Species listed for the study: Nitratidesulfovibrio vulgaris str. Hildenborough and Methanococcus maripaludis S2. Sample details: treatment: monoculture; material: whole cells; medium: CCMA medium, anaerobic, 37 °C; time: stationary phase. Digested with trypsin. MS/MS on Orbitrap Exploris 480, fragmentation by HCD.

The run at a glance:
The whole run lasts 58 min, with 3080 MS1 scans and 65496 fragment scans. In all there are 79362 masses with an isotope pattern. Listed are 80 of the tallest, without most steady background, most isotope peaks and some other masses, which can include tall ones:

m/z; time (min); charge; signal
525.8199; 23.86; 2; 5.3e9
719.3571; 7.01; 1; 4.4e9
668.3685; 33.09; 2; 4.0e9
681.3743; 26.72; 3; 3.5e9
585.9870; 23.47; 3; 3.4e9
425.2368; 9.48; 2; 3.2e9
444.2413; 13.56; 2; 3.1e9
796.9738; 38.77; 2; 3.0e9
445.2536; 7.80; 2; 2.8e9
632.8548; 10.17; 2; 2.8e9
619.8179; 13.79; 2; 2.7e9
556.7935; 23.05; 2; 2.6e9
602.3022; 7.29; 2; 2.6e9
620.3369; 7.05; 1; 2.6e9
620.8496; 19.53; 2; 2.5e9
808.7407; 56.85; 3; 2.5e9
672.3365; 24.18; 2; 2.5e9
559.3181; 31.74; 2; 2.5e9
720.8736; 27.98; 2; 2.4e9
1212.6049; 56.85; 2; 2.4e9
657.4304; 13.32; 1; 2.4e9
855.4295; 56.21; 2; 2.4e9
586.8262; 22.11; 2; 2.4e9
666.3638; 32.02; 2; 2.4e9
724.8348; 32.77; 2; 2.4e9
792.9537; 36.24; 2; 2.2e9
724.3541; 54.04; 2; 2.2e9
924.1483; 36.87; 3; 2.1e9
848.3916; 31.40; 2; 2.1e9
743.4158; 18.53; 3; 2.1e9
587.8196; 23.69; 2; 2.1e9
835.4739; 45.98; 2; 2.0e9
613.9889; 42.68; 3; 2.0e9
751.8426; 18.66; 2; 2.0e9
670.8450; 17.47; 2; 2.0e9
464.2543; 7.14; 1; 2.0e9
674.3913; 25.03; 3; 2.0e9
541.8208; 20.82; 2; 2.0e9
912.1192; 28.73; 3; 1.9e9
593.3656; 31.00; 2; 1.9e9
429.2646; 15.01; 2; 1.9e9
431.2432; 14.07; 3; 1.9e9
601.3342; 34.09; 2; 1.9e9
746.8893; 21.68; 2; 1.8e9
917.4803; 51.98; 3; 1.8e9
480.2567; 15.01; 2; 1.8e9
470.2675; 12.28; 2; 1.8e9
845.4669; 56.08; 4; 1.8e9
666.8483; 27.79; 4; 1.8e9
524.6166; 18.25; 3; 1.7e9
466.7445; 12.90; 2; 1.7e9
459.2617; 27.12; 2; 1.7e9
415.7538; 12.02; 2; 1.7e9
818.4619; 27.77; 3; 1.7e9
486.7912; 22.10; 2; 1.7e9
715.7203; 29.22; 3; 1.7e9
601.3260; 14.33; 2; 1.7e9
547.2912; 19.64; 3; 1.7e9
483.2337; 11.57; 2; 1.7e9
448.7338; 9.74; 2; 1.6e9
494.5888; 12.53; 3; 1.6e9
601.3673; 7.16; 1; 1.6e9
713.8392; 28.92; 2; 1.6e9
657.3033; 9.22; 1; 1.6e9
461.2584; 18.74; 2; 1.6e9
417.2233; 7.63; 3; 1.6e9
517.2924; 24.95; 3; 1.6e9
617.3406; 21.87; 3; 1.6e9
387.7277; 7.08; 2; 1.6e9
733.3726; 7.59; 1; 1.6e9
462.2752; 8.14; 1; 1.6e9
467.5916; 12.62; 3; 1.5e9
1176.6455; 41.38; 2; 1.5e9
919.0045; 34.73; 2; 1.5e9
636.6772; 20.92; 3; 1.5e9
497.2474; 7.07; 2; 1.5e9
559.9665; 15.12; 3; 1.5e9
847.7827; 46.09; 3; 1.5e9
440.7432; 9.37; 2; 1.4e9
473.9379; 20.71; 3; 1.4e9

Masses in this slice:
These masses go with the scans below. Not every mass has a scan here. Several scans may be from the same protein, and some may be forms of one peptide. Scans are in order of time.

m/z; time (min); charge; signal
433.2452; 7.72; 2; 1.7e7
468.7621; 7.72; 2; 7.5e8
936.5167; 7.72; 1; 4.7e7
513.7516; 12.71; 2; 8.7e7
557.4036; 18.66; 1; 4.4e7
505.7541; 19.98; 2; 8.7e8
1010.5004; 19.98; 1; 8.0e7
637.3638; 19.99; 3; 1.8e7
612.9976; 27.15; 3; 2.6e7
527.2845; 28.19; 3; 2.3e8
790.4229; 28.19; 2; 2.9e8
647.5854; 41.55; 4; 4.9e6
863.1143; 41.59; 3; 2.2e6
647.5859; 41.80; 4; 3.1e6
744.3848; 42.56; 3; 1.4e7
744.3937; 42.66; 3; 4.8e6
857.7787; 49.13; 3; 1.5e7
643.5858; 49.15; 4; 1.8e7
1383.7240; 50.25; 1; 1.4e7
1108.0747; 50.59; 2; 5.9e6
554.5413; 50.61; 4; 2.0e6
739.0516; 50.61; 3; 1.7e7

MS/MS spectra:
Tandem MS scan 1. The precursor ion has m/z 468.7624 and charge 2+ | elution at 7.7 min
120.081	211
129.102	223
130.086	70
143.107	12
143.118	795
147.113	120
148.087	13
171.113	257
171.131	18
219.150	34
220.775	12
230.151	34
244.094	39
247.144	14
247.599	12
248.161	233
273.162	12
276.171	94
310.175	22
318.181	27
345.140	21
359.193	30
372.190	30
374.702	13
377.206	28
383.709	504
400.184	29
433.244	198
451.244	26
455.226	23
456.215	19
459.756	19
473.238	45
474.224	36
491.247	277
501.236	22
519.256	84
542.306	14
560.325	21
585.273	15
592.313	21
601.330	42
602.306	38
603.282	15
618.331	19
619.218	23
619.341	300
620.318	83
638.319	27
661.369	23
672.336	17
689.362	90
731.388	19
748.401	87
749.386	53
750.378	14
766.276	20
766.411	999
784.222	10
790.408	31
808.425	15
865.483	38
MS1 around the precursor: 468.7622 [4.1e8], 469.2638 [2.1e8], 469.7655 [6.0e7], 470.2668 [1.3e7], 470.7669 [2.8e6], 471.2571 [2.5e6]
Assignment: AVFKNETK
Est. probability: 0.99
Protein: Conserved hypothetical archaeal protein (MMP1646, Q6LWR1)
Ion assignments: y6+ at 766.411; a2+ at 143.118; y6++ at 383.709; y5+ at 619.341; y4+ at 491.247; b2+ at 171.113; y2+ at 248.161; y1-H2O+ at 129.102; immonium F at 120.081; y7++ at 433.244; y1+ at 147.113; internal-FK at 276.171; b6+ at 689.362; y6-H2O+ at 748.401; internal-FKNE at 519.256; y1-NH3+ at 130.086; y6-NH3+ at 749.386; y4-H2O+ at 473.238; y5-H2O+ at 601.330; internal-NE at 244.094; y7+ at 865.483; y4-NH3+ at 474.224; y2-H2O+ at 230.151; internal-VF-CO at 219.150; b7+ at 790.408; y3-H2O+ at 359.193; internal-KNE at 372.190; y3+ at 377.206; b3+ at 318.181; a6+ at 661.369; y5++ at 310.175; internal-NET at 345.140; b5+ at 560.325; precursor-H2O++ at 459.756; b6-NH3+ at 672.336; b5-H2O+ at 542.306; internal-VF at 247.144; y6-H2O++ at 374.702

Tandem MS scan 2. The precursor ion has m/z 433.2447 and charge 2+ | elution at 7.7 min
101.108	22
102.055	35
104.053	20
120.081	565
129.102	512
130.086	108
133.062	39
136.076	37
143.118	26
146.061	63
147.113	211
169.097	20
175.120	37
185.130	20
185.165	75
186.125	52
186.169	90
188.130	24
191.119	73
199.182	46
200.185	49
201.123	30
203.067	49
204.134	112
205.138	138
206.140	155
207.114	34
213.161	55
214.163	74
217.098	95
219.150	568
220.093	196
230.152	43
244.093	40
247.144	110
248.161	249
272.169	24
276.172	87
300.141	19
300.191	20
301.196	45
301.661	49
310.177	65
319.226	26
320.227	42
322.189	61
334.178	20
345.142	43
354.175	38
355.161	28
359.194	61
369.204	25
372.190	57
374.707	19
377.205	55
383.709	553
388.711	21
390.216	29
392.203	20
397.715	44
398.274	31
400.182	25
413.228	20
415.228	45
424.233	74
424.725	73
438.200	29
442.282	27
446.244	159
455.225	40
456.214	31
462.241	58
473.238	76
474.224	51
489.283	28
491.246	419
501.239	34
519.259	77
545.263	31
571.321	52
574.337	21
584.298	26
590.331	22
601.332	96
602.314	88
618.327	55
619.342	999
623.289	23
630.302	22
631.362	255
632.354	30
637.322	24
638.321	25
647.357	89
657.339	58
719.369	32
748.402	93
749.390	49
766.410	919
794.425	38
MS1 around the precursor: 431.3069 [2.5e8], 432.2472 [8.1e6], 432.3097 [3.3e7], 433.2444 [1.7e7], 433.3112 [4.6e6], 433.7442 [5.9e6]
Against scan 1, the neutral mass is about 71.04 Da lighter. The two peak together, so the shorter may have broken off the longer in the ion source. Recurring here: scan 1's y1+, y2+, y3+, y4+, y5+, y5++, y6+ and y6++. Shifted by that mass: scan 1's b3+ to 247.144 (b2+ here), b5+ to 489.283 (b4+ here), b6+ to 618.327 (b5+ here), b7+ to 719.369 (b6+ here).
Assignment: VFKNETK
Est. probability: 0.99
Protein: Conserved hypothetical archaeal protein (MMP1646, Q6LWR1)
Ion assignments: y5+ at 619.342; y6+ at 766.410; a2+ at 219.150; immonium F at 120.081; y6++ at 383.709; y1-H2O+ at 129.102; y4+ at 491.246; y2+ at 248.161; y1+ at 147.113; b2+ at 247.144; y1-NH3+ at 130.086; y5-H2O+ at 601.332; y6-H2O+ at 748.402; y5-NH3+ at 602.314; internal-FK at 276.172; internal-FKNE at 519.259; y4-H2O+ at 473.238; precursor-H2O++ at 424.233; y5++ at 310.177; y3-H2O+ at 359.194; internal-KNE at 372.190; y3+ at 377.205; b5+ at 618.327; y4-NH3+ at 474.224; y6-NH3+ at 749.390; y5-NH3++ at 301.661; y2-H2O+ at 230.152; internal-NET at 345.142; internal-NE at 244.093; internal-KNE-H2O at 354.175; immonium E at 102.055; b6+ at 719.369; internal-FKN at 390.216; b4+ at 489.283; a5+ at 590.331; immonium K at 101.108; y6-H2O++ at 374.707

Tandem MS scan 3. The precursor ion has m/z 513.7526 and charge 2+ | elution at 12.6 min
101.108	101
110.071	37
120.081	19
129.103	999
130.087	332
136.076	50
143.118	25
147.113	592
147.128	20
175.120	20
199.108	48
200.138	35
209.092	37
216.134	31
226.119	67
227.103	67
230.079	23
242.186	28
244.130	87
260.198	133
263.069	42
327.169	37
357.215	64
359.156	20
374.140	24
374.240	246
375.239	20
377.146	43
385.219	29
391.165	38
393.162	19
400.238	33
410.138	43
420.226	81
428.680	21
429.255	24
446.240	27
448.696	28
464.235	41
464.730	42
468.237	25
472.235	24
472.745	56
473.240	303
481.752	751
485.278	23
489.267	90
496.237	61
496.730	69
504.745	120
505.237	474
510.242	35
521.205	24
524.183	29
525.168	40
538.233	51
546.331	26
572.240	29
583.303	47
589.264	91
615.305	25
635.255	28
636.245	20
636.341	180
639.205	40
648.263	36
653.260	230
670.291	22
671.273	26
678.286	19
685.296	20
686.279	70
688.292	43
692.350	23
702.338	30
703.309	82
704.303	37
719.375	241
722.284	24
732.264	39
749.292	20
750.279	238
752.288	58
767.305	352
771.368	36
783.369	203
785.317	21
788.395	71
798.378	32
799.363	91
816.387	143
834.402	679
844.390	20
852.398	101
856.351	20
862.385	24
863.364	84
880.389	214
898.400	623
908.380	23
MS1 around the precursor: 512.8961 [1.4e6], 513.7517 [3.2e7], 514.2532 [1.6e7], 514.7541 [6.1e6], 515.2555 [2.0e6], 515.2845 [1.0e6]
Assignment: KDM(+15.99)FDNLK
Est. probability: 0.99
Protein: Conserved hypothetical archaeal protein (MMP1646, Q6LWR1)
Ion assignments: y1-H2O+ at 129.103; precursor-CH4SO++ at 481.752; y7-CH4SO+ at 834.402; y7+ at 898.400; y1+ at 147.113; precursor-NH3++ at 505.237; b6+ at 767.305; y1-NH3+ at 130.087; y3+ at 374.240; y6-CH4SO+ at 719.375; b6-NH3+ at 750.279; b5+ at 653.260; b7+ at 880.389; y6+ at 783.369; y5+ at 636.341; b7-CH4SO+ at 816.387; y2+ at 260.198; precursor-H2O++ at 504.745; a7+ at 852.398; a1+ at 101.108; b5-CH4SO+ at 589.264; y4+ at 489.267; b2+ at 244.130; b7-NH3+ at 863.364; b6-CH4SO+ at 703.309; b2-H2O+ at 226.119; b2-NH3+ at 227.103; y3-NH3+ at 357.215; b4+ at 538.233; internal-DM(+15.99)F at 410.138; internal-FDN at 377.146; internal-DM(+15.99) at 263.069; internal-DM(+15.99)FD at 525.168; b3+ at 391.165; b3-CH4SO+ at 327.169; a4+ at 510.242; a2+ at 216.134; internal-M(+15.99)FDN at 524.183; y2-H2O+ at 242.186; b5-H2O+ at 635.255; b7-H2O+ at 862.385; b4-NH3+ at 521.205; b3-NH3+ at 374.140; internal-DN at 230.079; b6-H2O+ at 749.292; immonium F at 120.081

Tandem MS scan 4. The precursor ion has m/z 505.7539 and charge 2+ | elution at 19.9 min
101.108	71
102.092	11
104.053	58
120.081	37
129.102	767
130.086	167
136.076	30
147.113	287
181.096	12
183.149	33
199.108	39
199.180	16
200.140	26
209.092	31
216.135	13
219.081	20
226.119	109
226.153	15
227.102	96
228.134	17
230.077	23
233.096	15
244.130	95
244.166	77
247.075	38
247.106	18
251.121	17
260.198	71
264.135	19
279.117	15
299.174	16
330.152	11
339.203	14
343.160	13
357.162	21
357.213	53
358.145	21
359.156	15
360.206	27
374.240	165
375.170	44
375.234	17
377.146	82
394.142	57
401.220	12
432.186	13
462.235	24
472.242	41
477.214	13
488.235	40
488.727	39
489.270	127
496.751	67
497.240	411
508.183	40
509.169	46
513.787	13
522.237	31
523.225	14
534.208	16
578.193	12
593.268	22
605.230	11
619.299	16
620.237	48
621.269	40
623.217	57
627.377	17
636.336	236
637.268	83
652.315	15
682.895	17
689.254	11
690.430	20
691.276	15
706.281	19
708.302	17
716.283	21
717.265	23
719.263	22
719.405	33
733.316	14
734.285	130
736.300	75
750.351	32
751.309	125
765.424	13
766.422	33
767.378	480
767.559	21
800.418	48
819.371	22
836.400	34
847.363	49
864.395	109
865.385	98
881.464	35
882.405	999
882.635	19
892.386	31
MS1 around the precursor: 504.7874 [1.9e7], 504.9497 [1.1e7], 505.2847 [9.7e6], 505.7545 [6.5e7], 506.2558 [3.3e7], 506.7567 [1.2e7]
Compared with scan 3, the neutral mass is about 16.00 Da lighter. Shared peaks include that scan's b2+, y1+, y2+, y3+, y4+ and y5+. Shifted by that mass: that scan's b3+ to 375.170, b4+ to 522.237, b5+ to 637.268, b6+ to 751.309, b7+ to 864.395.
Assignment: KDMFDNLK
Est. probability: 0.99
Protein: Conserved hypothetical archaeal protein (MMP1646, Q6LWR1)
Ion assignments: y7+ at 882.405; y1-H2O+ at 129.102; y6+ at 767.378; precursor-NH3++ at 497.240; y1+ at 147.113; y5+ at 636.336; y1-NH3+ at 130.086; y3+ at 374.240; b6-NH3+ at 734.285; y4+ at 489.270; b6+ at 751.309; b2-H2O+ at 226.119; b7+ at 864.395; y7-NH3+ at 865.385; b2-NH3+ at 227.102; b2+ at 244.130; b5+ at 637.268; internal-FDN at 377.146; y2+ at 260.198; a1+ at 101.108; precursor-H2O++ at 496.751; immonium M at 104.053; internal-DMF at 394.142; y3-NH3+ at 357.213; b7-NH3+ at 847.363; b5-NH3+ at 620.237; internal-DMFD at 509.169; b3+ at 375.170; y4-NH3+ at 472.242; internal-DM at 247.075; immonium F at 120.081; a7+ at 836.400; y6-NH3+ at 750.351; b4+ at 522.237; internal-NL-CO at 200.140; internal-DN at 230.077; b3-NH3+ at 358.145; b3-H2O+ at 357.162; internal-DM-CO at 219.081; internal-MF-CO at 251.121; internal-NL at 228.134; internal-MF at 279.117; a2+ at 216.135; internal-DNL at 343.160

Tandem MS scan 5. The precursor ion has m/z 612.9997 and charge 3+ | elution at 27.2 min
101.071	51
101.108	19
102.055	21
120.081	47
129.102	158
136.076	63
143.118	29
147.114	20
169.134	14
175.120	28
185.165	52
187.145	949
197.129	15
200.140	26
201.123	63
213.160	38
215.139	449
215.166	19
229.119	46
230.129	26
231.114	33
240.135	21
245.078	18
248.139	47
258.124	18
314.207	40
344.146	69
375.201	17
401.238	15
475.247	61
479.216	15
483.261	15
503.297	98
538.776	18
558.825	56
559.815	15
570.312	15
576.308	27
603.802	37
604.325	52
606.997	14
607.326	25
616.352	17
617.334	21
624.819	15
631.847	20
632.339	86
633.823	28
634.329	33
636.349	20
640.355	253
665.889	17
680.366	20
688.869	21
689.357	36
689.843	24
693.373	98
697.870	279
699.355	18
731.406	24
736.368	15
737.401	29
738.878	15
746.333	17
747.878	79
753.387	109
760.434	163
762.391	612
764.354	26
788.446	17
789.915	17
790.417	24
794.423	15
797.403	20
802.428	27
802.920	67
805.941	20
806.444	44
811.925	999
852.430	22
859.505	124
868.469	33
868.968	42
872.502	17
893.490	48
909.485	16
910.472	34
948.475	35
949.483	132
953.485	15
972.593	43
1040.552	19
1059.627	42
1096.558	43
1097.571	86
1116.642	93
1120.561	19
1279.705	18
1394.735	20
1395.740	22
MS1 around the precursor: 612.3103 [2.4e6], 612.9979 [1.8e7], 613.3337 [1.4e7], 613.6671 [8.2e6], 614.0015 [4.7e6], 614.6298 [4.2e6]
Assignment: TLVEDYGSLVKEAREK
Est. probability: 0.99
Protein: Conserved hypothetical archaeal protein (MMP1646, Q6LWR1)
Ion assignments: y14++ at 811.925; a2+ at 187.145; y13++ at 762.391; b2+ at 215.139; y12++ at 697.870; y11++ at 640.355; y6+ at 760.434; y1-H2O+ at 129.102; y7+ at 859.505; y13-H2O++ at 753.387; y4+ at 503.297; y10+ at 1116.642; y5+ at 632.339; internal-VED at 344.146; y14-H2O++ at 802.920; internal-SL at 201.123; immonium Y at 136.076; y10++ at 558.825; internal-LV-CO at 185.165; internal-VE at 229.119; y8+ at 972.593; y9+ at 1059.627; y15++ isotope at 868.968; b3+ at 314.207; internal-LV at 213.160; y12-NH3++ at 689.357; y15++ at 868.469; precursor-NH3+++ at 607.326; y12+ isotope at 1395.740; immonium E at 102.055; y12-H2O++ at 688.869; y11-NH3++ at 631.847; y12+ at 1394.735; y1+ at 147.114; immonium K at 101.108; internal-ED at 245.078; y11+ at 1279.705; b2-H2O+ at 197.129; precursor-H2O+++ at 606.997
Apparently also in the isolation window: KGFSIGGALGYR (2+), giving y1+ at 175.120; y6+ at 636.349; y7+ at 693.373; y9+ at 893.490; y10+ at 1040.552

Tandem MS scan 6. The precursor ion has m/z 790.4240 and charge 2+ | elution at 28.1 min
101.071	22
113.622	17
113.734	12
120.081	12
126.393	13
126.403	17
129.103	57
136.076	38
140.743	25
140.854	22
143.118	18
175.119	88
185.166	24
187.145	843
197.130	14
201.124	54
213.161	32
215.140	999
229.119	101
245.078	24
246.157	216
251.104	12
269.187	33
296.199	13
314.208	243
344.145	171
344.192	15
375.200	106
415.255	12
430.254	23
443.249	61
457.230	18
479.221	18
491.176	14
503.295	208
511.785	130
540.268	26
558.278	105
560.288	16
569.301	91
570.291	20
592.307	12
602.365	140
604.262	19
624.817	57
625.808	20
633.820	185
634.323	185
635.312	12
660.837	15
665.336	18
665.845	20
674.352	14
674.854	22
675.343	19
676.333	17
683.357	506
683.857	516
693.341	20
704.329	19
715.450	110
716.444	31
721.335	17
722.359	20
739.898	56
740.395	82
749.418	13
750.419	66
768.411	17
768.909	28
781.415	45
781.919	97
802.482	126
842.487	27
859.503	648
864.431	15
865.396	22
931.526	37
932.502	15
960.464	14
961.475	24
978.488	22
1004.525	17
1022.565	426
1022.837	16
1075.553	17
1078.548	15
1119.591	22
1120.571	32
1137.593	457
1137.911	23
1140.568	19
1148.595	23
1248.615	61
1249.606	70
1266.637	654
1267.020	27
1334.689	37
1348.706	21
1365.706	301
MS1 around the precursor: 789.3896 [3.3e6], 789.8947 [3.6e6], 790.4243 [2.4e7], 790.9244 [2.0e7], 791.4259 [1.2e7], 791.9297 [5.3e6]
Relative to scan 5, this peptide measures about 257.14 Da lighter. The peaks in common include scan 5's b2+ and b3+. Moved by the same mass: scan 5's y4+ to 246.157 (y2+ here), y5+ to 375.200 (y3+ here), y6+ to 503.295 (y4+ here), y7+ to 602.365 (y5+ here), y8+ to 715.450 (y6+ here).
Assignment: TLVEDYGSLVKEAR
Est. probability: 0.99
Protein: Conserved hypothetical archaeal protein (MMP1646, Q6LWR1)
Ion assignments: b2+ at 215.140; a2+ at 187.145; y11+ at 1266.637; y8+ at 859.503; y12++ isotope at 683.857; y12++ at 683.357; y10+ at 1137.593; y9+ at 1022.565; y12+ at 1365.706; b3+ at 314.208; y2+ at 246.157; y4+ at 503.295; y11++ at 633.820; y11++ isotope at 634.323; internal-VED at 344.145; y5+ at 602.365; y9++ at 511.785; y7+ at 802.482; y6+ at 715.450; y3+ at 375.200; b5+ at 558.278; internal-VE at 229.119; y10++ at 569.301; y1+ at 175.119; y13++ isotope at 740.395; y11-NH3+ at 1249.606; y11-H2O+ at 1248.615; b4+ at 443.249; y11-H2O++ at 624.817; y13++ at 739.898; internal-SL at 201.124; precursor-H2O++ at 781.415; immonium Y at 136.076; b12+ at 1334.689; y10-NH3+ at 1120.571; internal-LV at 213.161; b5-H2O+ at 540.268; internal-LV-CO at 185.166; internal-ED at 245.078; y8++ at 430.254; y12-H2O++ isotope at 674.854; b8+ at 865.396; b9+ at 978.488; y10-H2O+ at 1119.591; internal-LVED at 457.230; b6+ at 721.335; b9-H2O+ at 960.464; y12-H2O++ at 674.352; b2-H2O+ at 197.130; b3-H2O+ at 296.199; a4+ at 415.255

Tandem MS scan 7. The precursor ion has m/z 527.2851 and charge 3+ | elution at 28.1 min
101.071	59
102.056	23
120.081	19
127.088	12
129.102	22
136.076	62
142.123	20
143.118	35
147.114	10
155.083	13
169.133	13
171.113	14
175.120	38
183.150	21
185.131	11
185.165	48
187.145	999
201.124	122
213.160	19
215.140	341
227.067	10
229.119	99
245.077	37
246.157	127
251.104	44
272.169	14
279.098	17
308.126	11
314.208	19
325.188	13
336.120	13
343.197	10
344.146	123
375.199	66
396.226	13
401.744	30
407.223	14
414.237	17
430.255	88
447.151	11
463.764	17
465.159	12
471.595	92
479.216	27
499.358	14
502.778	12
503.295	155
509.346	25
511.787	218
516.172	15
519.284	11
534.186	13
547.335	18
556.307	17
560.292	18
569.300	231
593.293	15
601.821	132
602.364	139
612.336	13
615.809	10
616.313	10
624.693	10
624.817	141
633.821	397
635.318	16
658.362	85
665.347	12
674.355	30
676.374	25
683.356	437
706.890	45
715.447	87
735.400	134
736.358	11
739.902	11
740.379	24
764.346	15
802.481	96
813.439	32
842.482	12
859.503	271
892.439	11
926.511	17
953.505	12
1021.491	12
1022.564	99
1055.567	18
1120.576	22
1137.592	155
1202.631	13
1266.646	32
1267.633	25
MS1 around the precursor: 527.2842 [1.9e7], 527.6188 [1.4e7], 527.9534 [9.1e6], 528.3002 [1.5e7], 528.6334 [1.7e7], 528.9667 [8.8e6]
Same neutral mass as scan 6, at another charge and at about the same time. Shared peaks include scan 6's y9+, y9++, y10+, y10++, y11+, y11++, y12++ and y13++.
Assignment: TLVEDYGSLVKEAR
Est. probability: 0.99
Protein: Conserved hypothetical archaeal protein (MMP1646, Q6LWR1)
Ion assignments: a2+ at 187.145; y12++ at 683.356; y11++ at 633.821; b2+ at 215.140; y8+ at 859.503; y10++ at 569.300; y9++ at 511.787; y4+ at 503.295; y10+ at 1137.592; y11-H2O++ at 624.817; y5+ at 602.364; y2+ at 246.157; internal-VED at 344.146; internal-SL at 201.124; y9+ at 1022.564; internal-VE at 229.119; y7+ at 802.481; y8++ at 430.255; y6+ at 715.447; y3+ at 375.199; immonium Y at 136.076; internal-LV-CO at 185.165; internal-DY-CO at 251.104; y1+ at 175.120; internal-ED at 245.077; y11+ at 1266.646; y12-H2O++ at 674.355; y7++ at 401.744; immonium E at 102.056; y10-NH3+ at 1120.576; b3+ at 314.208; internal-LV at 213.160; y10-H2O++ at 560.292; internal-DY at 279.098; internal-DYG at 336.120; y9-H2O++ at 502.778; y8-NH3+ at 842.482; y13++ at 739.902; internal-YGS at 308.126; internal-ED-H2O at 227.067

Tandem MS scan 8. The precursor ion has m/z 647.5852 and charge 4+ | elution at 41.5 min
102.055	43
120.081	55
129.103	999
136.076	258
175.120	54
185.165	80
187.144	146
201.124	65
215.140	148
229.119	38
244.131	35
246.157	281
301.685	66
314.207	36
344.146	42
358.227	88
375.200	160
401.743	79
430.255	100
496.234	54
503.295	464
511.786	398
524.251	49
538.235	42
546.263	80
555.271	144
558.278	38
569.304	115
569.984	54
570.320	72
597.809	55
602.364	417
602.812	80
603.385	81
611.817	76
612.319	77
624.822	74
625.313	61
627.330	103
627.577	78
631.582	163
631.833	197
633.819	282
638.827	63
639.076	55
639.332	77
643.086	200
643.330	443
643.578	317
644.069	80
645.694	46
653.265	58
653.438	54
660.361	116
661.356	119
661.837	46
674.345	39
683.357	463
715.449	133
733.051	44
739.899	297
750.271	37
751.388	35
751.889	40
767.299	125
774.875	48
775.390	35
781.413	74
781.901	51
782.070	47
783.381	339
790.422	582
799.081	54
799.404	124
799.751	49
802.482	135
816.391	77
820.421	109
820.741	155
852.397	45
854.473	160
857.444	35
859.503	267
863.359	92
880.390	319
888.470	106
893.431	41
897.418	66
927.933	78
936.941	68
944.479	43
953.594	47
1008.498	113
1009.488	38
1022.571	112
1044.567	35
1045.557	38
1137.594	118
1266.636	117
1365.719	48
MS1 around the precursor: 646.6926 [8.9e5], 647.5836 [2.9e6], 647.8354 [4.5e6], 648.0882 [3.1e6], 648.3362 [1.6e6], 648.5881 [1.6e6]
Relative to scan 3, the neutral mass is about 1560.82 Da heavier. Shared peaks include that scan's b2+, b4+, b5+, b6+ and b7+.
Assignment: KDM(+15.99)FDNLKTLVEDYGSLVKEAR
Est. probability: 0.99
Protein: Conserved hypothetical archaeal protein (MMP1646, Q6LWR1)
Ion assignments: y14++ at 790.422; y4+ at 503.295; y12++ at 683.357; precursor-NH3++++ at 643.330; y5+ at 602.364; y9++ at 511.786; b13++ at 783.381; b7+ at 880.390; precursor-NH3++++ isotope at 643.578; y13++ at 739.899; y11++ at 633.819; y2+ at 246.157; y8+ at 859.503; immonium Y at 136.076; precursor-H2O++++ at 643.086; precursor-CH4SO++++ isotope at 631.833; precursor-CH4SO++++ at 631.582; y3+ at 375.200; y15++ at 854.473; internal-TL at 215.140; internal-TL-CO at 187.144; b9++ at 555.271; y7+ at 802.482; y6+ at 715.449; b6+ at 767.299; b11++ at 661.356; y10+ at 1137.594; y11+ at 1266.636; y10++ at 569.304; b8+ at 1008.498; y9+ at 1022.571; y21+++ at 820.421; y8++ at 430.255; b7-NH3+ at 863.359; y6++ at 358.227; b9-H2O++ at 546.263; b10-H2O++ at 602.812; y7++ at 401.743; b16-H2O++ at 927.933; b10++ isotope at 612.319; b7-CH4SO+ at 816.391; b10++ at 611.817; y11-H2O++ at 624.822; y14-H2O++ at 781.413; y15+++ isotope at 570.320; b16++ at 936.941; y5++ at 301.685; internal-SL at 201.124; y11-NH3++ at 625.313; b5+ at 653.265; immonium F at 120.081; y1+ at 175.120; y15+++ at 569.984; b8-NH3++ at 496.234; y14-NH3++ at 781.901; b13-NH3++ at 774.875; y12+ at 1365.719; y20+++ at 782.070; y17+++ at 645.694; a7+ at 852.397; y19+++ at 733.051; immonium E at 102.055; internal-VED at 344.146; b4+ at 538.235; b15++ at 893.431; y12-H2O++ at 674.345; internal-VE at 229.119; b6-NH3+ at 750.271; internal-TLV at 314.207; b2+ at 244.131
Apparently also in the isolation window: VKALVAALEGVDIAEAIEK (3+), giving b7+ at 653.438; y6+ at 660.361; y8+ at 888.470; y10+ at 1044.567

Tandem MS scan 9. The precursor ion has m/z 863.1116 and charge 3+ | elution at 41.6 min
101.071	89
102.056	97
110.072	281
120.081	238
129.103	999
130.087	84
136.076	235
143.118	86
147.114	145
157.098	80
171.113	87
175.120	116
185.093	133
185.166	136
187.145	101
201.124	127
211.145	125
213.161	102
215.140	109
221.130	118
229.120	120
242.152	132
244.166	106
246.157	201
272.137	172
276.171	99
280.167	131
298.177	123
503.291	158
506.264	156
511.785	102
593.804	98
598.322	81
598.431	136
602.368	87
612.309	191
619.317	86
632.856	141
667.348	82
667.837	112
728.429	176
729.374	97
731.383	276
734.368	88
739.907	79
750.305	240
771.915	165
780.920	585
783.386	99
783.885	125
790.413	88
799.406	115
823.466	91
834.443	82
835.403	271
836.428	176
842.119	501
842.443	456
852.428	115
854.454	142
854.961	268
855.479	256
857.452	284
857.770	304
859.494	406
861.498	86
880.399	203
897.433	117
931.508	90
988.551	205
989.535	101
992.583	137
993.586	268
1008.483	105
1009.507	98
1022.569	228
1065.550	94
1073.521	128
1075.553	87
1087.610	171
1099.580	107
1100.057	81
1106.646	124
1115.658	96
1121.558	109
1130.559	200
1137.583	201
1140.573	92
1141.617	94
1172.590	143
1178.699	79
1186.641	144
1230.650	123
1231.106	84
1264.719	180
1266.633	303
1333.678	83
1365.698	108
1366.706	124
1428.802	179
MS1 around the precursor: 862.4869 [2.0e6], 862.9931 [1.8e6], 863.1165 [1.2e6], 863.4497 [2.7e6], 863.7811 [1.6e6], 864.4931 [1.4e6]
Same neutral mass as scan 8, in a different charge state and at about the same time. The peaks in common include that scan's y9+, y9++, y10+, y11+, y12+, y13++, y14++ and y15++.
Assignment: KDM(+15.99)FDNLKTLVEDYGSLVKEAR
Est. probability: 0.99
Protein: Conserved hypothetical archaeal protein (MMP1646, Q6LWR1)
Ion assignments: y8+ at 859.494; y11+ at 1266.633; y13-NH3++ at 731.383; y15++ isotope at 854.961; immonium F at 120.081; immonium Y at 136.076; y9+ at 1022.569; b7+ at 880.399; y10+ at 1137.583; y2+ at 246.157; y4+ at 503.291; y20++ at 1172.590; y15++ at 854.454; b13++ isotope at 783.885; y12+ isotope at 1366.706; y1+ at 175.120; y12+ at 1365.698; b8+ at 1008.483; y9++ at 511.785; b13++ at 783.386; immonium E at 102.056; y14++ at 790.413; y5+ at 602.368; y13++ at 739.907

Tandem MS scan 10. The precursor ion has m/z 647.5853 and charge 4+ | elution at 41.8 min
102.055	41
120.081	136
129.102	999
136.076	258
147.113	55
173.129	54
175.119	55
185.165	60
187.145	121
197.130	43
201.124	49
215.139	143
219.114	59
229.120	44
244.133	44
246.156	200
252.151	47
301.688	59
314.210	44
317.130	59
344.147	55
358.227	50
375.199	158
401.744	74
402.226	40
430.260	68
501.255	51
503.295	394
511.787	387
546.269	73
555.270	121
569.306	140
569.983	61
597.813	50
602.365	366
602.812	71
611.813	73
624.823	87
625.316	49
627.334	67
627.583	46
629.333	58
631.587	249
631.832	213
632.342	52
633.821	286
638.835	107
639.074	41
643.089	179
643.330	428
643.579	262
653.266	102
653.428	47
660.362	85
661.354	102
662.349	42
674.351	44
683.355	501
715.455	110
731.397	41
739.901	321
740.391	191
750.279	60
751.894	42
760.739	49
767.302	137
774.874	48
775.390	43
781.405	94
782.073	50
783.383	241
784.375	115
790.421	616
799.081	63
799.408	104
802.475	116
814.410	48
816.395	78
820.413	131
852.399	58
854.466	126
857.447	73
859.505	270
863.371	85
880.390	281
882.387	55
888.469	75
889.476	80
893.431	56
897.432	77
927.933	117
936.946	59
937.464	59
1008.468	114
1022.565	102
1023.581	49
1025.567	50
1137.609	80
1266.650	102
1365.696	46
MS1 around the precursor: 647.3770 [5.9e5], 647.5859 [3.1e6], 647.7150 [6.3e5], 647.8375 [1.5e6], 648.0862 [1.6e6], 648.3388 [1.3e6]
The same precursor as scan 8 and at about the same time. The peaks in common include that scan's y12+, y12++, y13++, y14++, y15++, y15+++, y20+++ and y21+++.
Assignment: KDM(+15.99)FDNLKTLVEDYGSLVKEAR
Est. probability: 0.99
Protein: Conserved hypothetical archaeal protein (MMP1646, Q6LWR1)
Ion assignments: y14++ at 790.421; y12++ at 683.355; precursor-NH3++++ at 643.330; y4+ at 503.295; y9++ at 511.787; y5+ at 602.365; y13++ at 739.901; y11++ at 633.821; b7+ at 880.390; y8+ at 859.505; precursor-NH3++++ isotope at 643.579; immonium Y at 136.076; precursor-CH4SO++++ at 631.587; b13++ at 783.383; precursor-CH4SO++++ isotope at 631.832; y2+ at 246.156; precursor-H2O++++ at 643.089; y3+ at 375.199; internal-TL at 215.139; y10++ at 569.306; b6+ at 767.302; immonium F at 120.081; y21+++ at 820.413; y15++ at 854.466; b9++ at 555.270; internal-TL-CO at 187.145; b16-H2O++ at 927.933; y7+ at 802.475; b8+ at 1008.468; y6+ at 715.455; y9+ at 1022.565; b5+ at 653.266; y11+ at 1266.650; b11++ at 661.354; b20+++ at 781.405; y11-H2O++ at 624.823; b7-NH3+ at 863.371; y10+ at 1137.609; b7-CH4SO+ at 816.395; y7++ at 401.744; b9-H2O++ at 546.269; b10++ at 611.813; b10-H2O++ at 602.812; y8++ at 430.260; y15+++ at 569.983; b6-NH3+ at 750.279; y5++ at 301.688; b16++ at 936.946; a7+ at 852.399; b15++ at 893.431; y1+ at 175.119; internal-VED at 344.147; internal-SL-CO at 173.129; y6++ at 358.227; y20+++ at 782.073; y11-NH3++ at 625.316; internal-SL at 201.124; b13-NH3++ at 774.874; y4++ at 252.151; y12+ at 1365.696; internal-TLV at 314.210; b2+ at 244.133; internal-VE at 229.120; y12-H2O++ at 674.351; internal-TL-H2O at 197.130; immonium E at 102.055; y13-NH3++ at 731.397

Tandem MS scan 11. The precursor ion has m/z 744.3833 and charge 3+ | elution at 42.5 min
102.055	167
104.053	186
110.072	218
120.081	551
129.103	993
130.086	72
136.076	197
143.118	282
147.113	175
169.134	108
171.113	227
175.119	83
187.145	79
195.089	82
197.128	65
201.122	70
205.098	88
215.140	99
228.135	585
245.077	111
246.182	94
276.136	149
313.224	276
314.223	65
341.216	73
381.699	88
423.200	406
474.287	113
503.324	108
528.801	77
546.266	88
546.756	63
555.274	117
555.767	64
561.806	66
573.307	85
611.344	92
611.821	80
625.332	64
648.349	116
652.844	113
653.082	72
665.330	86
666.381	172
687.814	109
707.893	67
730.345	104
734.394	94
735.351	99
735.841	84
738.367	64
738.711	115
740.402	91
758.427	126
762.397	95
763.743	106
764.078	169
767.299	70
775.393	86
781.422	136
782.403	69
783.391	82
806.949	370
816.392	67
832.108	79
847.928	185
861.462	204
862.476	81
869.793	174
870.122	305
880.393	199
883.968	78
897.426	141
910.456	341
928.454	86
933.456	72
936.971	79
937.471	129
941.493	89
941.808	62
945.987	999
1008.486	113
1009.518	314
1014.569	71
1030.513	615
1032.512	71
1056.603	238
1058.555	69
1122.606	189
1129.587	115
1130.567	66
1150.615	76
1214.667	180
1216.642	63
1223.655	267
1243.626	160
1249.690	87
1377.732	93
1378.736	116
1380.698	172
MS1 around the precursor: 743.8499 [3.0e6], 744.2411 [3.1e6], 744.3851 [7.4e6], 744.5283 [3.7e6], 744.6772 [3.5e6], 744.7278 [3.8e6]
Compared with scan 8, the neutral mass is about 356.18 Da lighter. Recurring here: that scan's b6+, b7+, b8+, b9++, b10++ and b13++. Shifted by that mass: scan 8's y4+ to 147.113 (y1+ here), y5+ to 246.182 (y2+ here), y8+ to 503.324 (y5+ here), y9+ to 666.381 (y6+ here), y10+ to 781.422 (y7+ here).
Assignment: KDM(+15.99)FDNLKTLVEDYGSLVK
Est. probability: 0.99
Protein: Conserved hypothetical archaeal protein (MMP1646, Q6LWR1)
Ion assignments: y1-H2O+ at 129.103; immonium F at 120.081; y8+ at 910.456; y9+ at 1009.518; y11+ at 1223.655; b7+ at 880.393; immonium Y at 136.076; y10+ at 1122.606; immonium M at 104.053; y1+ at 147.113; y6+ at 666.381; immonium E at 102.055; y7+ at 781.422; b9++ at 555.274; precursor-NH3+++ at 738.711; b8+ at 1008.486; b11-NH3++ at 652.844; y5+ at 503.324; y4-NH3++ at 215.140; y2+ at 246.182; b9-H2O++ at 546.266; b13++ at 783.391; b10++ at 611.821; y1-NH3+ at 130.086; b6+ at 767.299; b7-CH4SO+ at 816.392; y10++ at 561.806; precursor-H2O+++ at 738.367; b9-NH3++ at 546.756

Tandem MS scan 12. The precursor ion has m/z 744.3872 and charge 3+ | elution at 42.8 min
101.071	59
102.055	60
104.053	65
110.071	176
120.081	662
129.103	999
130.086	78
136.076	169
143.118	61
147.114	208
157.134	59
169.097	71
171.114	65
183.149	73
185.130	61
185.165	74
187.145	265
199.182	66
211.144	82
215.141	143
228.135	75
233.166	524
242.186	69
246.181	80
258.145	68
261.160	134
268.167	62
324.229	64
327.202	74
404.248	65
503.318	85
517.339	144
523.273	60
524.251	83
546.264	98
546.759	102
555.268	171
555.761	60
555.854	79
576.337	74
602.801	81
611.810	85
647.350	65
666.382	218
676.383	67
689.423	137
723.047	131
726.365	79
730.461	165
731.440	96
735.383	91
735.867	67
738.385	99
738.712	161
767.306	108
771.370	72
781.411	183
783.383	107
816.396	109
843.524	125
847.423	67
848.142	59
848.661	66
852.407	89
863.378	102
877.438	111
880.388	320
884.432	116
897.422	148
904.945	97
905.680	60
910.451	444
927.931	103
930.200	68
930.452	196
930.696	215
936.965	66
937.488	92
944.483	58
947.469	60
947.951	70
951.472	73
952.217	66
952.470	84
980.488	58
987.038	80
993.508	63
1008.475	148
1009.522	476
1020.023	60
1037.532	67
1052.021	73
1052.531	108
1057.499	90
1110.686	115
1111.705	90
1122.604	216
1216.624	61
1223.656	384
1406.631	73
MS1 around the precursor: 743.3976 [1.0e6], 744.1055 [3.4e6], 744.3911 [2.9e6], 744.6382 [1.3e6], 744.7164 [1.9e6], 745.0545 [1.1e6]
The same precursor as scan 11 and at about the same time. Shared peaks include that scan's y2+, y5+, y6+, y7+, y8+, y9+, y10+ and y11+.
Assignment: KDM(+15.99)FDNLKTLVEDYGSLVK
Est. probability: 0.99
Protein: Conserved hypothetical archaeal protein (MMP1646, Q6LWR1)
Ion assignments: y1-H2O+ at 129.103; immonium F at 120.081; y9+ at 1009.522; y8+ at 910.451; y11+ at 1223.656; b7+ at 880.388; y6+ at 666.382; y10+ at 1122.604; y1+ at 147.114; y7+ at 781.411; b9++ at 555.268; immonium Y at 136.076; precursor-NH3+++ at 738.712; b8+ at 1008.475; y4-NH3++ at 215.141; precursor-CH4SO+++ at 723.047; b15-H2O++ at 884.432; b7-CH4SO+ at 816.396; b6+ at 767.306; y18++ isotope at 1052.531; b13++ at 783.383; b16-H2O++ at 927.931; b9-NH3++ at 546.759; precursor-H2O+++ at 738.385; b9-H2O++ at 546.264; y5+ at 503.318; b10++ at 611.810; b10-H2O++ at 602.801; y2+ at 246.181; y1-NH3+ at 130.086; internal-NL at 228.135; y18++ at 1052.021; internal-LK at 242.186; internal-GSL at 258.145; y12++ at 676.383; immonium M at 104.053; y18-CH4SO++ at 1020.023; immonium E at 102.055; b8-CH4SO+ at 944.483; a8+ at 980.488

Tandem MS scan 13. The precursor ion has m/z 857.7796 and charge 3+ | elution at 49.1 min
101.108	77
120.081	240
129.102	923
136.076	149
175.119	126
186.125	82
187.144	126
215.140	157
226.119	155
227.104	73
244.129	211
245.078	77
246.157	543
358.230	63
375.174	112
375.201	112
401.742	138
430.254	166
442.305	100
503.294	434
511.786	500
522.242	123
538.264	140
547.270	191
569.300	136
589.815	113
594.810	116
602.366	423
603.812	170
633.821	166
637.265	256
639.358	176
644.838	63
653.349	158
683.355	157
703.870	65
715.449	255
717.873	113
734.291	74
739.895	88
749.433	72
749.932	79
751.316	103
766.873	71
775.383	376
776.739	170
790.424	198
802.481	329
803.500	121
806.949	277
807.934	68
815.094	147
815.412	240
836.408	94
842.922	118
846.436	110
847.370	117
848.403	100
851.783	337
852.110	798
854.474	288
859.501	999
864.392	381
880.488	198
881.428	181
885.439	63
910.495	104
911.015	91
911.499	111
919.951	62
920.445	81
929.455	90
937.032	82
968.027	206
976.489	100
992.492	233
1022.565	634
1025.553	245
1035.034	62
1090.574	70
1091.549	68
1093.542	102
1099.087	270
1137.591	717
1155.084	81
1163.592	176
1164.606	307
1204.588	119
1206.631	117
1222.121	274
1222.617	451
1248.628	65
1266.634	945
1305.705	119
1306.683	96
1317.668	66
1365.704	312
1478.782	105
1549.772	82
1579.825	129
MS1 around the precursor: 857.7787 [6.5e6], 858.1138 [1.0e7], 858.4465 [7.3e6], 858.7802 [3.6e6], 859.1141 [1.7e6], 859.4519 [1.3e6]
Compared with scan 8, this peptide measures about 15.99 Da lighter. The peaks in common include scan 8's y10++, y11+, y11++, y12+, y12++, y13++, y14++ and y15++. Shifted by that mass: that scan's b4+ to 522.242, b5+ to 637.265, b6+ to 751.316, b7+ to 864.392, b8+ to 992.492.
Assignment: KDMFDNLKTLVEDYGSLVKEAR
Est. probability: 0.99
Protein: Conserved hypothetical archaeal protein (MMP1646, Q6LWR1)
Ion assignments: y8+ at 859.501; y11+ at 1266.634; precursor-NH3+++ at 852.110; y10+ at 1137.591; y9+ at 1022.565; y2+ at 246.157; y9++ at 511.786; y21++ isotope at 1222.617; y4+ at 503.294; y5+ at 602.366; b7+ at 864.392; b13++ at 775.383; precursor-H2O+++ at 851.783; y7+ at 802.481; y12+ at 1365.704; y20++ at 1164.606; y15++ at 854.474; y21++ at 1222.121; y19++ at 1099.087; b5+ at 637.265; y6+ at 715.449; y18++ at 1025.553; immonium F at 120.081; b8+ at 992.492; b2+ at 244.129; y17++ at 968.027; y14++ at 790.424; b9++ at 547.270; b20++ at 1163.592; b10++ at 603.812; y20+++ at 776.739; y8++ at 430.254; y11++ at 633.821; b11++ at 653.349; internal-TL at 215.140; y12++ at 683.355; b2-H2O+ at 226.119; immonium Y at 136.076; b9-H2O++ at 538.264; y7++ at 401.742; y10++ at 569.300; y14+ at 1579.825; y1+ at 175.119; internal-TL-CO at 187.144; b4+ at 522.242; b11+ at 1305.705; b10+ at 1206.631; b7-NH3+ at 847.370; b10-H2O++ at 594.810; b12++ at 717.873; b3+ at 375.174; y3+ at 375.201; y13+ at 1478.782; b6+ at 751.316; b9+ at 1093.542; b14-NH3++ at 848.403; internal-KTLV at 442.305; b17-H2O++ at 976.489; y16++ at 911.015; y13++ at 739.895; b13+ at 1549.772; b16-NH3++ at 920.445; b20-NH3++ at 1155.084; internal-ED at 245.078; a1+ at 101.108; b6-NH3+ at 734.291; b2-NH3+ at 227.104; b13-NH3++ at 766.873; y19-NH3++ at 1090.574; y11-H2O+ at 1248.628; y6++ at 358.230; b11-NH3++ at 644.838; b15++ at 885.439; b16-H2O++ at 919.951; b18++ at 1035.034

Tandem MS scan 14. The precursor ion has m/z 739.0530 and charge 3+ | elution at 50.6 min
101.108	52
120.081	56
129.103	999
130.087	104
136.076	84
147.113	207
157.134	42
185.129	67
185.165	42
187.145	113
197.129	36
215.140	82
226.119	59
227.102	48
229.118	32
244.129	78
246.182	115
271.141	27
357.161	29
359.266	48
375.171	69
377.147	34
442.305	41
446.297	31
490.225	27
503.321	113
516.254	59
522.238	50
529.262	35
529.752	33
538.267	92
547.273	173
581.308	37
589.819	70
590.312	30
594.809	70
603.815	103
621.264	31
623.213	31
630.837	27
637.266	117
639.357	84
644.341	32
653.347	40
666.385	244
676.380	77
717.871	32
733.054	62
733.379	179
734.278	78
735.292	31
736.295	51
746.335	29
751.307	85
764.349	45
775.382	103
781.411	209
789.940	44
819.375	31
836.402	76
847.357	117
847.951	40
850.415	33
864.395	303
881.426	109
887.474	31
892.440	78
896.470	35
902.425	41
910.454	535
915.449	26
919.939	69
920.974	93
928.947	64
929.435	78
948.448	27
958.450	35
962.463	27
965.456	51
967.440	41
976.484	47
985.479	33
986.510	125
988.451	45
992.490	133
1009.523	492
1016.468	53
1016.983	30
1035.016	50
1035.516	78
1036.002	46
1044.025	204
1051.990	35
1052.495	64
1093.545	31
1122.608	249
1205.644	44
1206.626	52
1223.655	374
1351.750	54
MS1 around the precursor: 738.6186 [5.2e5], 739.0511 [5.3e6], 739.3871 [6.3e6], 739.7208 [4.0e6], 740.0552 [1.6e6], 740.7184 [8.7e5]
Compared with scan 11, this peptide measures about 15.99 Da lighter. Recurring here: that scan's y2+, y5+, y6+, y7+, y8+, y9+, y10+ and y11+. Moved by the same mass, divided by the ion's charge: that scan's b6+ to 751.307, b7+ to 864.395, b8+ to 992.490, b9++ to 547.273, b10++ to 603.815.
Assignment: KDMFDNLKTLVEDYGSLVK
Est. probability: 0.99
Protein: Conserved hypothetical archaeal protein (MMP1646, Q6LWR1)
Ion assignments: y1-H2O+ at 129.103; y8+ at 910.454; y9+ at 1009.523; y11+ at 1223.655; b7+ at 864.395; y10+ at 1122.608; y6+ at 666.385; y7+ at 781.411; y1+ at 147.113; y18++ at 1044.025; precursor-NH3+++ at 733.379; b9++ at 547.273; b8+ at 992.490; y17++ at 986.510; b5+ at 637.266; y2+ at 246.182; y5+ at 503.321; y1-NH3+ at 130.087; b13++ at 775.382; b10++ at 603.815; b9-H2O++ at 538.267; b6+ at 751.307; immonium Y at 136.076; y4-NH3++ at 215.140; b6-NH3+ at 734.278; y8-H2O+ at 892.440; y18-NH3++ at 1035.516; b2+ at 244.129; y12++ at 676.380; a7+ at 836.402; b10-H2O++ at 594.809; b3+ at 375.171; b16-H2O++ at 919.939; b16++ at 928.947; precursor-H2O+++ at 733.054; b2-H2O+ at 226.119; immonium F at 120.081; y12+ at 1351.750; a1+ at 101.108; b10+ at 1206.626; b4+ at 522.238; b18++ at 1035.016; b2-NH3+ at 227.102; y3+ at 359.266; b17-H2O++ at 976.484; y14++ at 789.940; y11-H2O+ at 1205.644; internal-KTLV at 442.305; b11++ at 653.347; internal-FDN at 377.147; b17++ at 985.479; internal-VE at 229.118; b12++ at 717.871; b11-H2O++ at 644.341; y4+ at 446.297; b9+ at 1093.545; b3-H2O+ at 357.161

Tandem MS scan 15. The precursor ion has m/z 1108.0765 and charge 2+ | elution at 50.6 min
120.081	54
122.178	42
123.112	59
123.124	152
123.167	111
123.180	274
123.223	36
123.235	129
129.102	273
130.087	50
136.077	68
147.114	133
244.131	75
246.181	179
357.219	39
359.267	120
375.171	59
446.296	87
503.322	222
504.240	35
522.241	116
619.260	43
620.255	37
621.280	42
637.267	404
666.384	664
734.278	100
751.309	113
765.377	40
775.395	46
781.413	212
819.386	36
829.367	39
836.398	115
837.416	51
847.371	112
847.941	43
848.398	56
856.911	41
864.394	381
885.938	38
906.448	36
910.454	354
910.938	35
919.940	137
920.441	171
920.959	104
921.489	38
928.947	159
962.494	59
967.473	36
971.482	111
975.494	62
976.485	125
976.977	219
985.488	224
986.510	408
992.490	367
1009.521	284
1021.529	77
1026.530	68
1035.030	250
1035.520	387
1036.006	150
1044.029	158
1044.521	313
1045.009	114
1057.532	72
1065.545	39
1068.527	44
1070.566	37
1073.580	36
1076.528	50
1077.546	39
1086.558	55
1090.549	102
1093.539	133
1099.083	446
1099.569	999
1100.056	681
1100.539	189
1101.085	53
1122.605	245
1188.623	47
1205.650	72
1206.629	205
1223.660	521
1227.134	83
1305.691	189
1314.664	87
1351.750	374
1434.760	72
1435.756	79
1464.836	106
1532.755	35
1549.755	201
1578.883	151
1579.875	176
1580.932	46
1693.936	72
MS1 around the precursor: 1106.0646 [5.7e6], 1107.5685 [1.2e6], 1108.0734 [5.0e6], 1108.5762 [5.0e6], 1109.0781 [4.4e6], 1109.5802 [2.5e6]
The same neutral mass as scan 14, in a different charge state and at about the same time. Recurring here: that scan's y7+, y8+, y9+, y10+, y11+, y12+, y17++ and y18++.
Assignment: KDMFDNLKTLVEDYGSLVK
Est. probability: 0.99
Protein: Conserved hypothetical archaeal protein (MMP1646, Q6LWR1)
Ion assignments: precursor-NH3++ at 1099.569; y6+ at 666.384; y11+ at 1223.660; precursor-H2O++ at 1099.083; y17++ at 986.510; b5+ at 637.267; y18-NH3++ at 1035.520; b7+ at 864.394; y12+ at 1351.750; b8+ at 992.490; y8+ at 910.454; y9+ at 1009.521; y1-H2O+ at 129.102; b18++ at 1035.030; y10+ at 1122.605; b17++ at 985.488; y5+ at 503.322; b17-NH3++ at 976.977; y7+ at 781.413; b10+ at 1206.629; b13+ at 1549.755; b11+ at 1305.691; y2+ at 246.181; y14+ isotope at 1579.875; b16-NH3++ at 920.441; b16++ at 928.947; y18++ at 1044.029; y14+ at 1578.883; b16-H2O++ at 919.940; b9+ at 1093.539; y1+ at 147.114; b17-H2O++ at 976.485; y3+ at 359.267; b4+ at 522.241; a7+ at 836.398; b6+ at 751.309; b7-NH3+ at 847.371; y13+ at 1464.836; b6-NH3+ at 734.278; y4+ at 446.296; b2+ at 244.131; y11-H2O+ at 1205.650; immonium Y at 136.077; b3+ at 375.171; b14-NH3++ at 848.398; immonium F at 120.081; y1-NH3+ at 130.087; b9-NH3+ at 1076.528; b10-H2O+ at 1188.623; b13++ at 775.395; b5-H2O+ at 619.260; b14++ at 856.911; a9+ at 1065.545; b13-NH3+ at 1532.755

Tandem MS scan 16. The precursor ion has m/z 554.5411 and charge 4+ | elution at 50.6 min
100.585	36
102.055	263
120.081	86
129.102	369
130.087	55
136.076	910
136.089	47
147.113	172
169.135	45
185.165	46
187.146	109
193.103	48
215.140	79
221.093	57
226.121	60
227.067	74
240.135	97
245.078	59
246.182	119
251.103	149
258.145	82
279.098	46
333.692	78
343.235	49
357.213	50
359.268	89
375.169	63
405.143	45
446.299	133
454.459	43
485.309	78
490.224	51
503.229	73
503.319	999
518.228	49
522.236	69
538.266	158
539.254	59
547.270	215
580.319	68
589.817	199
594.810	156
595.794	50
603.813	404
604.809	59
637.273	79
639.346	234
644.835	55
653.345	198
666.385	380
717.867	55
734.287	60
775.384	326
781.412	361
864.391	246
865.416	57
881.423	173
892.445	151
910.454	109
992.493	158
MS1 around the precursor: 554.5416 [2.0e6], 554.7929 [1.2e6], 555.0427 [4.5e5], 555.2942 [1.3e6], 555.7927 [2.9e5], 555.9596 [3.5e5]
The same neutral mass as scan 14, in a different charge state and at about the same time. The peaks in common include that scan's y1+, y2+, y3+, y4+, y5+, y6+, y7+ and y8+.
Assignment: KDMFDNLKTLVEDYGSLVK
Est. probability: 0.99
Protein: Conserved hypothetical archaeal protein (MMP1646, Q6LWR1)
Ion assignments: y5+ at 503.319; immonium Y at 136.076; b10++ at 603.813; y6+ at 666.385; y1-H2O+ at 129.102; y7+ at 781.412; b13++ at 775.384; immonium E at 102.055; b7+ at 864.391; b9++ at 547.270; b11++ at 653.345; y1+ at 147.113; b8+ at 992.493; b9-H2O++ at 538.266; b10-H2O++ at 594.810; y8-H2O+ at 892.445; internal-DY-CO at 251.103; y4+ at 446.299; y2+ at 246.182; y8+ at 910.454; internal-GSL-H2O at 240.135; y3+ at 359.268; immonium F at 120.081; internal-GSL at 258.145; b5+ at 637.273; y4-NH3++ at 215.140; y6++ at 333.692; y5-H2O+ at 485.309; internal-ED-H2O at 227.067; b4+ at 522.236; b3+ at 375.169; b6-NH3+ at 734.287; b2-H2O+ at 226.121; internal-ED at 245.078; internal-YG at 221.093; b12++ at 717.867; y1-NH3+ at 130.087; b11-NH3++ at 644.835; internal-GSLV at 357.213; internal-LKT at 343.235; internal-DY at 279.098

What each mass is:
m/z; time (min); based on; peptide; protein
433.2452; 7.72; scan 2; VFKNETK; Conserved hypothetical archaeal protein (Q6LWR1)
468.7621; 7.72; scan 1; AVFKNETK; Conserved hypothetical archaeal protein (Q6LWR1)
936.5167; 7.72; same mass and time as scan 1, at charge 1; AVFKNETK; Conserved hypothetical archaeal protein (Q6LWR1)
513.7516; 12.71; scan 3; KDM(+15.99)FDNLK; Conserved hypothetical archaeal protein (Q6LWR1)
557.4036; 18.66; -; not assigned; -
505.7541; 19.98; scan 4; KDMFDNLK; Conserved hypothetical archaeal protein (Q6LWR1)
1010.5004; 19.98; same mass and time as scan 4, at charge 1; KDMFDNLK; Conserved hypothetical archaeal protein (Q6LWR1)
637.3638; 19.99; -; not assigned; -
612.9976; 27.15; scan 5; TLVEDYGSLVKEAREK; Conserved hypothetical archaeal protein (Q6LWR1)
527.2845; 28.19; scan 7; TLVEDYGSLVKEAR; Conserved hypothetical archaeal protein (Q6LWR1)
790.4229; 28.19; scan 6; TLVEDYGSLVKEAR; Conserved hypothetical archaeal protein (Q6LWR1)
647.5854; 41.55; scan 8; KDM(+15.99)FDNLKTLVEDYGSLVKEAR; Conserved hypothetical archaeal protein (Q6LWR1)
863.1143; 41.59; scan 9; KDM(+15.99)FDNLKTLVEDYGSLVKEAR; Conserved hypothetical archaeal protein (Q6LWR1)
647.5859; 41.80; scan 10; KDM(+15.99)FDNLKTLVEDYGSLVKEAR; Conserved hypothetical archaeal protein (Q6LWR1)
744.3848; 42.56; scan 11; KDM(+15.99)FDNLKTLVEDYGSLVK; Conserved hypothetical archaeal protein (Q6LWR1)
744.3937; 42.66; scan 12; KDM(+15.99)FDNLKTLVEDYGSLVK; Conserved hypothetical archaeal protein (Q6LWR1)
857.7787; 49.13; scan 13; KDMFDNLKTLVEDYGSLVKEAR; Conserved hypothetical archaeal protein (Q6LWR1)
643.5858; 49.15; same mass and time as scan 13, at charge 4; KDMFDNLKTLVEDYGSLVKEAR; Conserved hypothetical archaeal protein (Q6LWR1)
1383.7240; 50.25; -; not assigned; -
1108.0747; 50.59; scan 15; KDMFDNLKTLVEDYGSLVK; Conserved hypothetical archaeal protein (Q6LWR1)
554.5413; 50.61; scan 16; KDMFDNLKTLVEDYGSLVK; Conserved hypothetical archaeal protein (Q6LWR1)
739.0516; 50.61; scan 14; KDMFDNLKTLVEDYGSLVK; Conserved hypothetical archaeal protein (Q6LWR1)

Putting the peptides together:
- Scans 1, 2, 3, 4, 5, 6, 7, 8, 9, 10, 11, 12, 13, 14, 15 and 16: 7 peptides of Conserved hypothetical archaeal protein (MMP1646, Q6LWR1). These scans cover residues 45-52 and 61-84 of its 158 residues.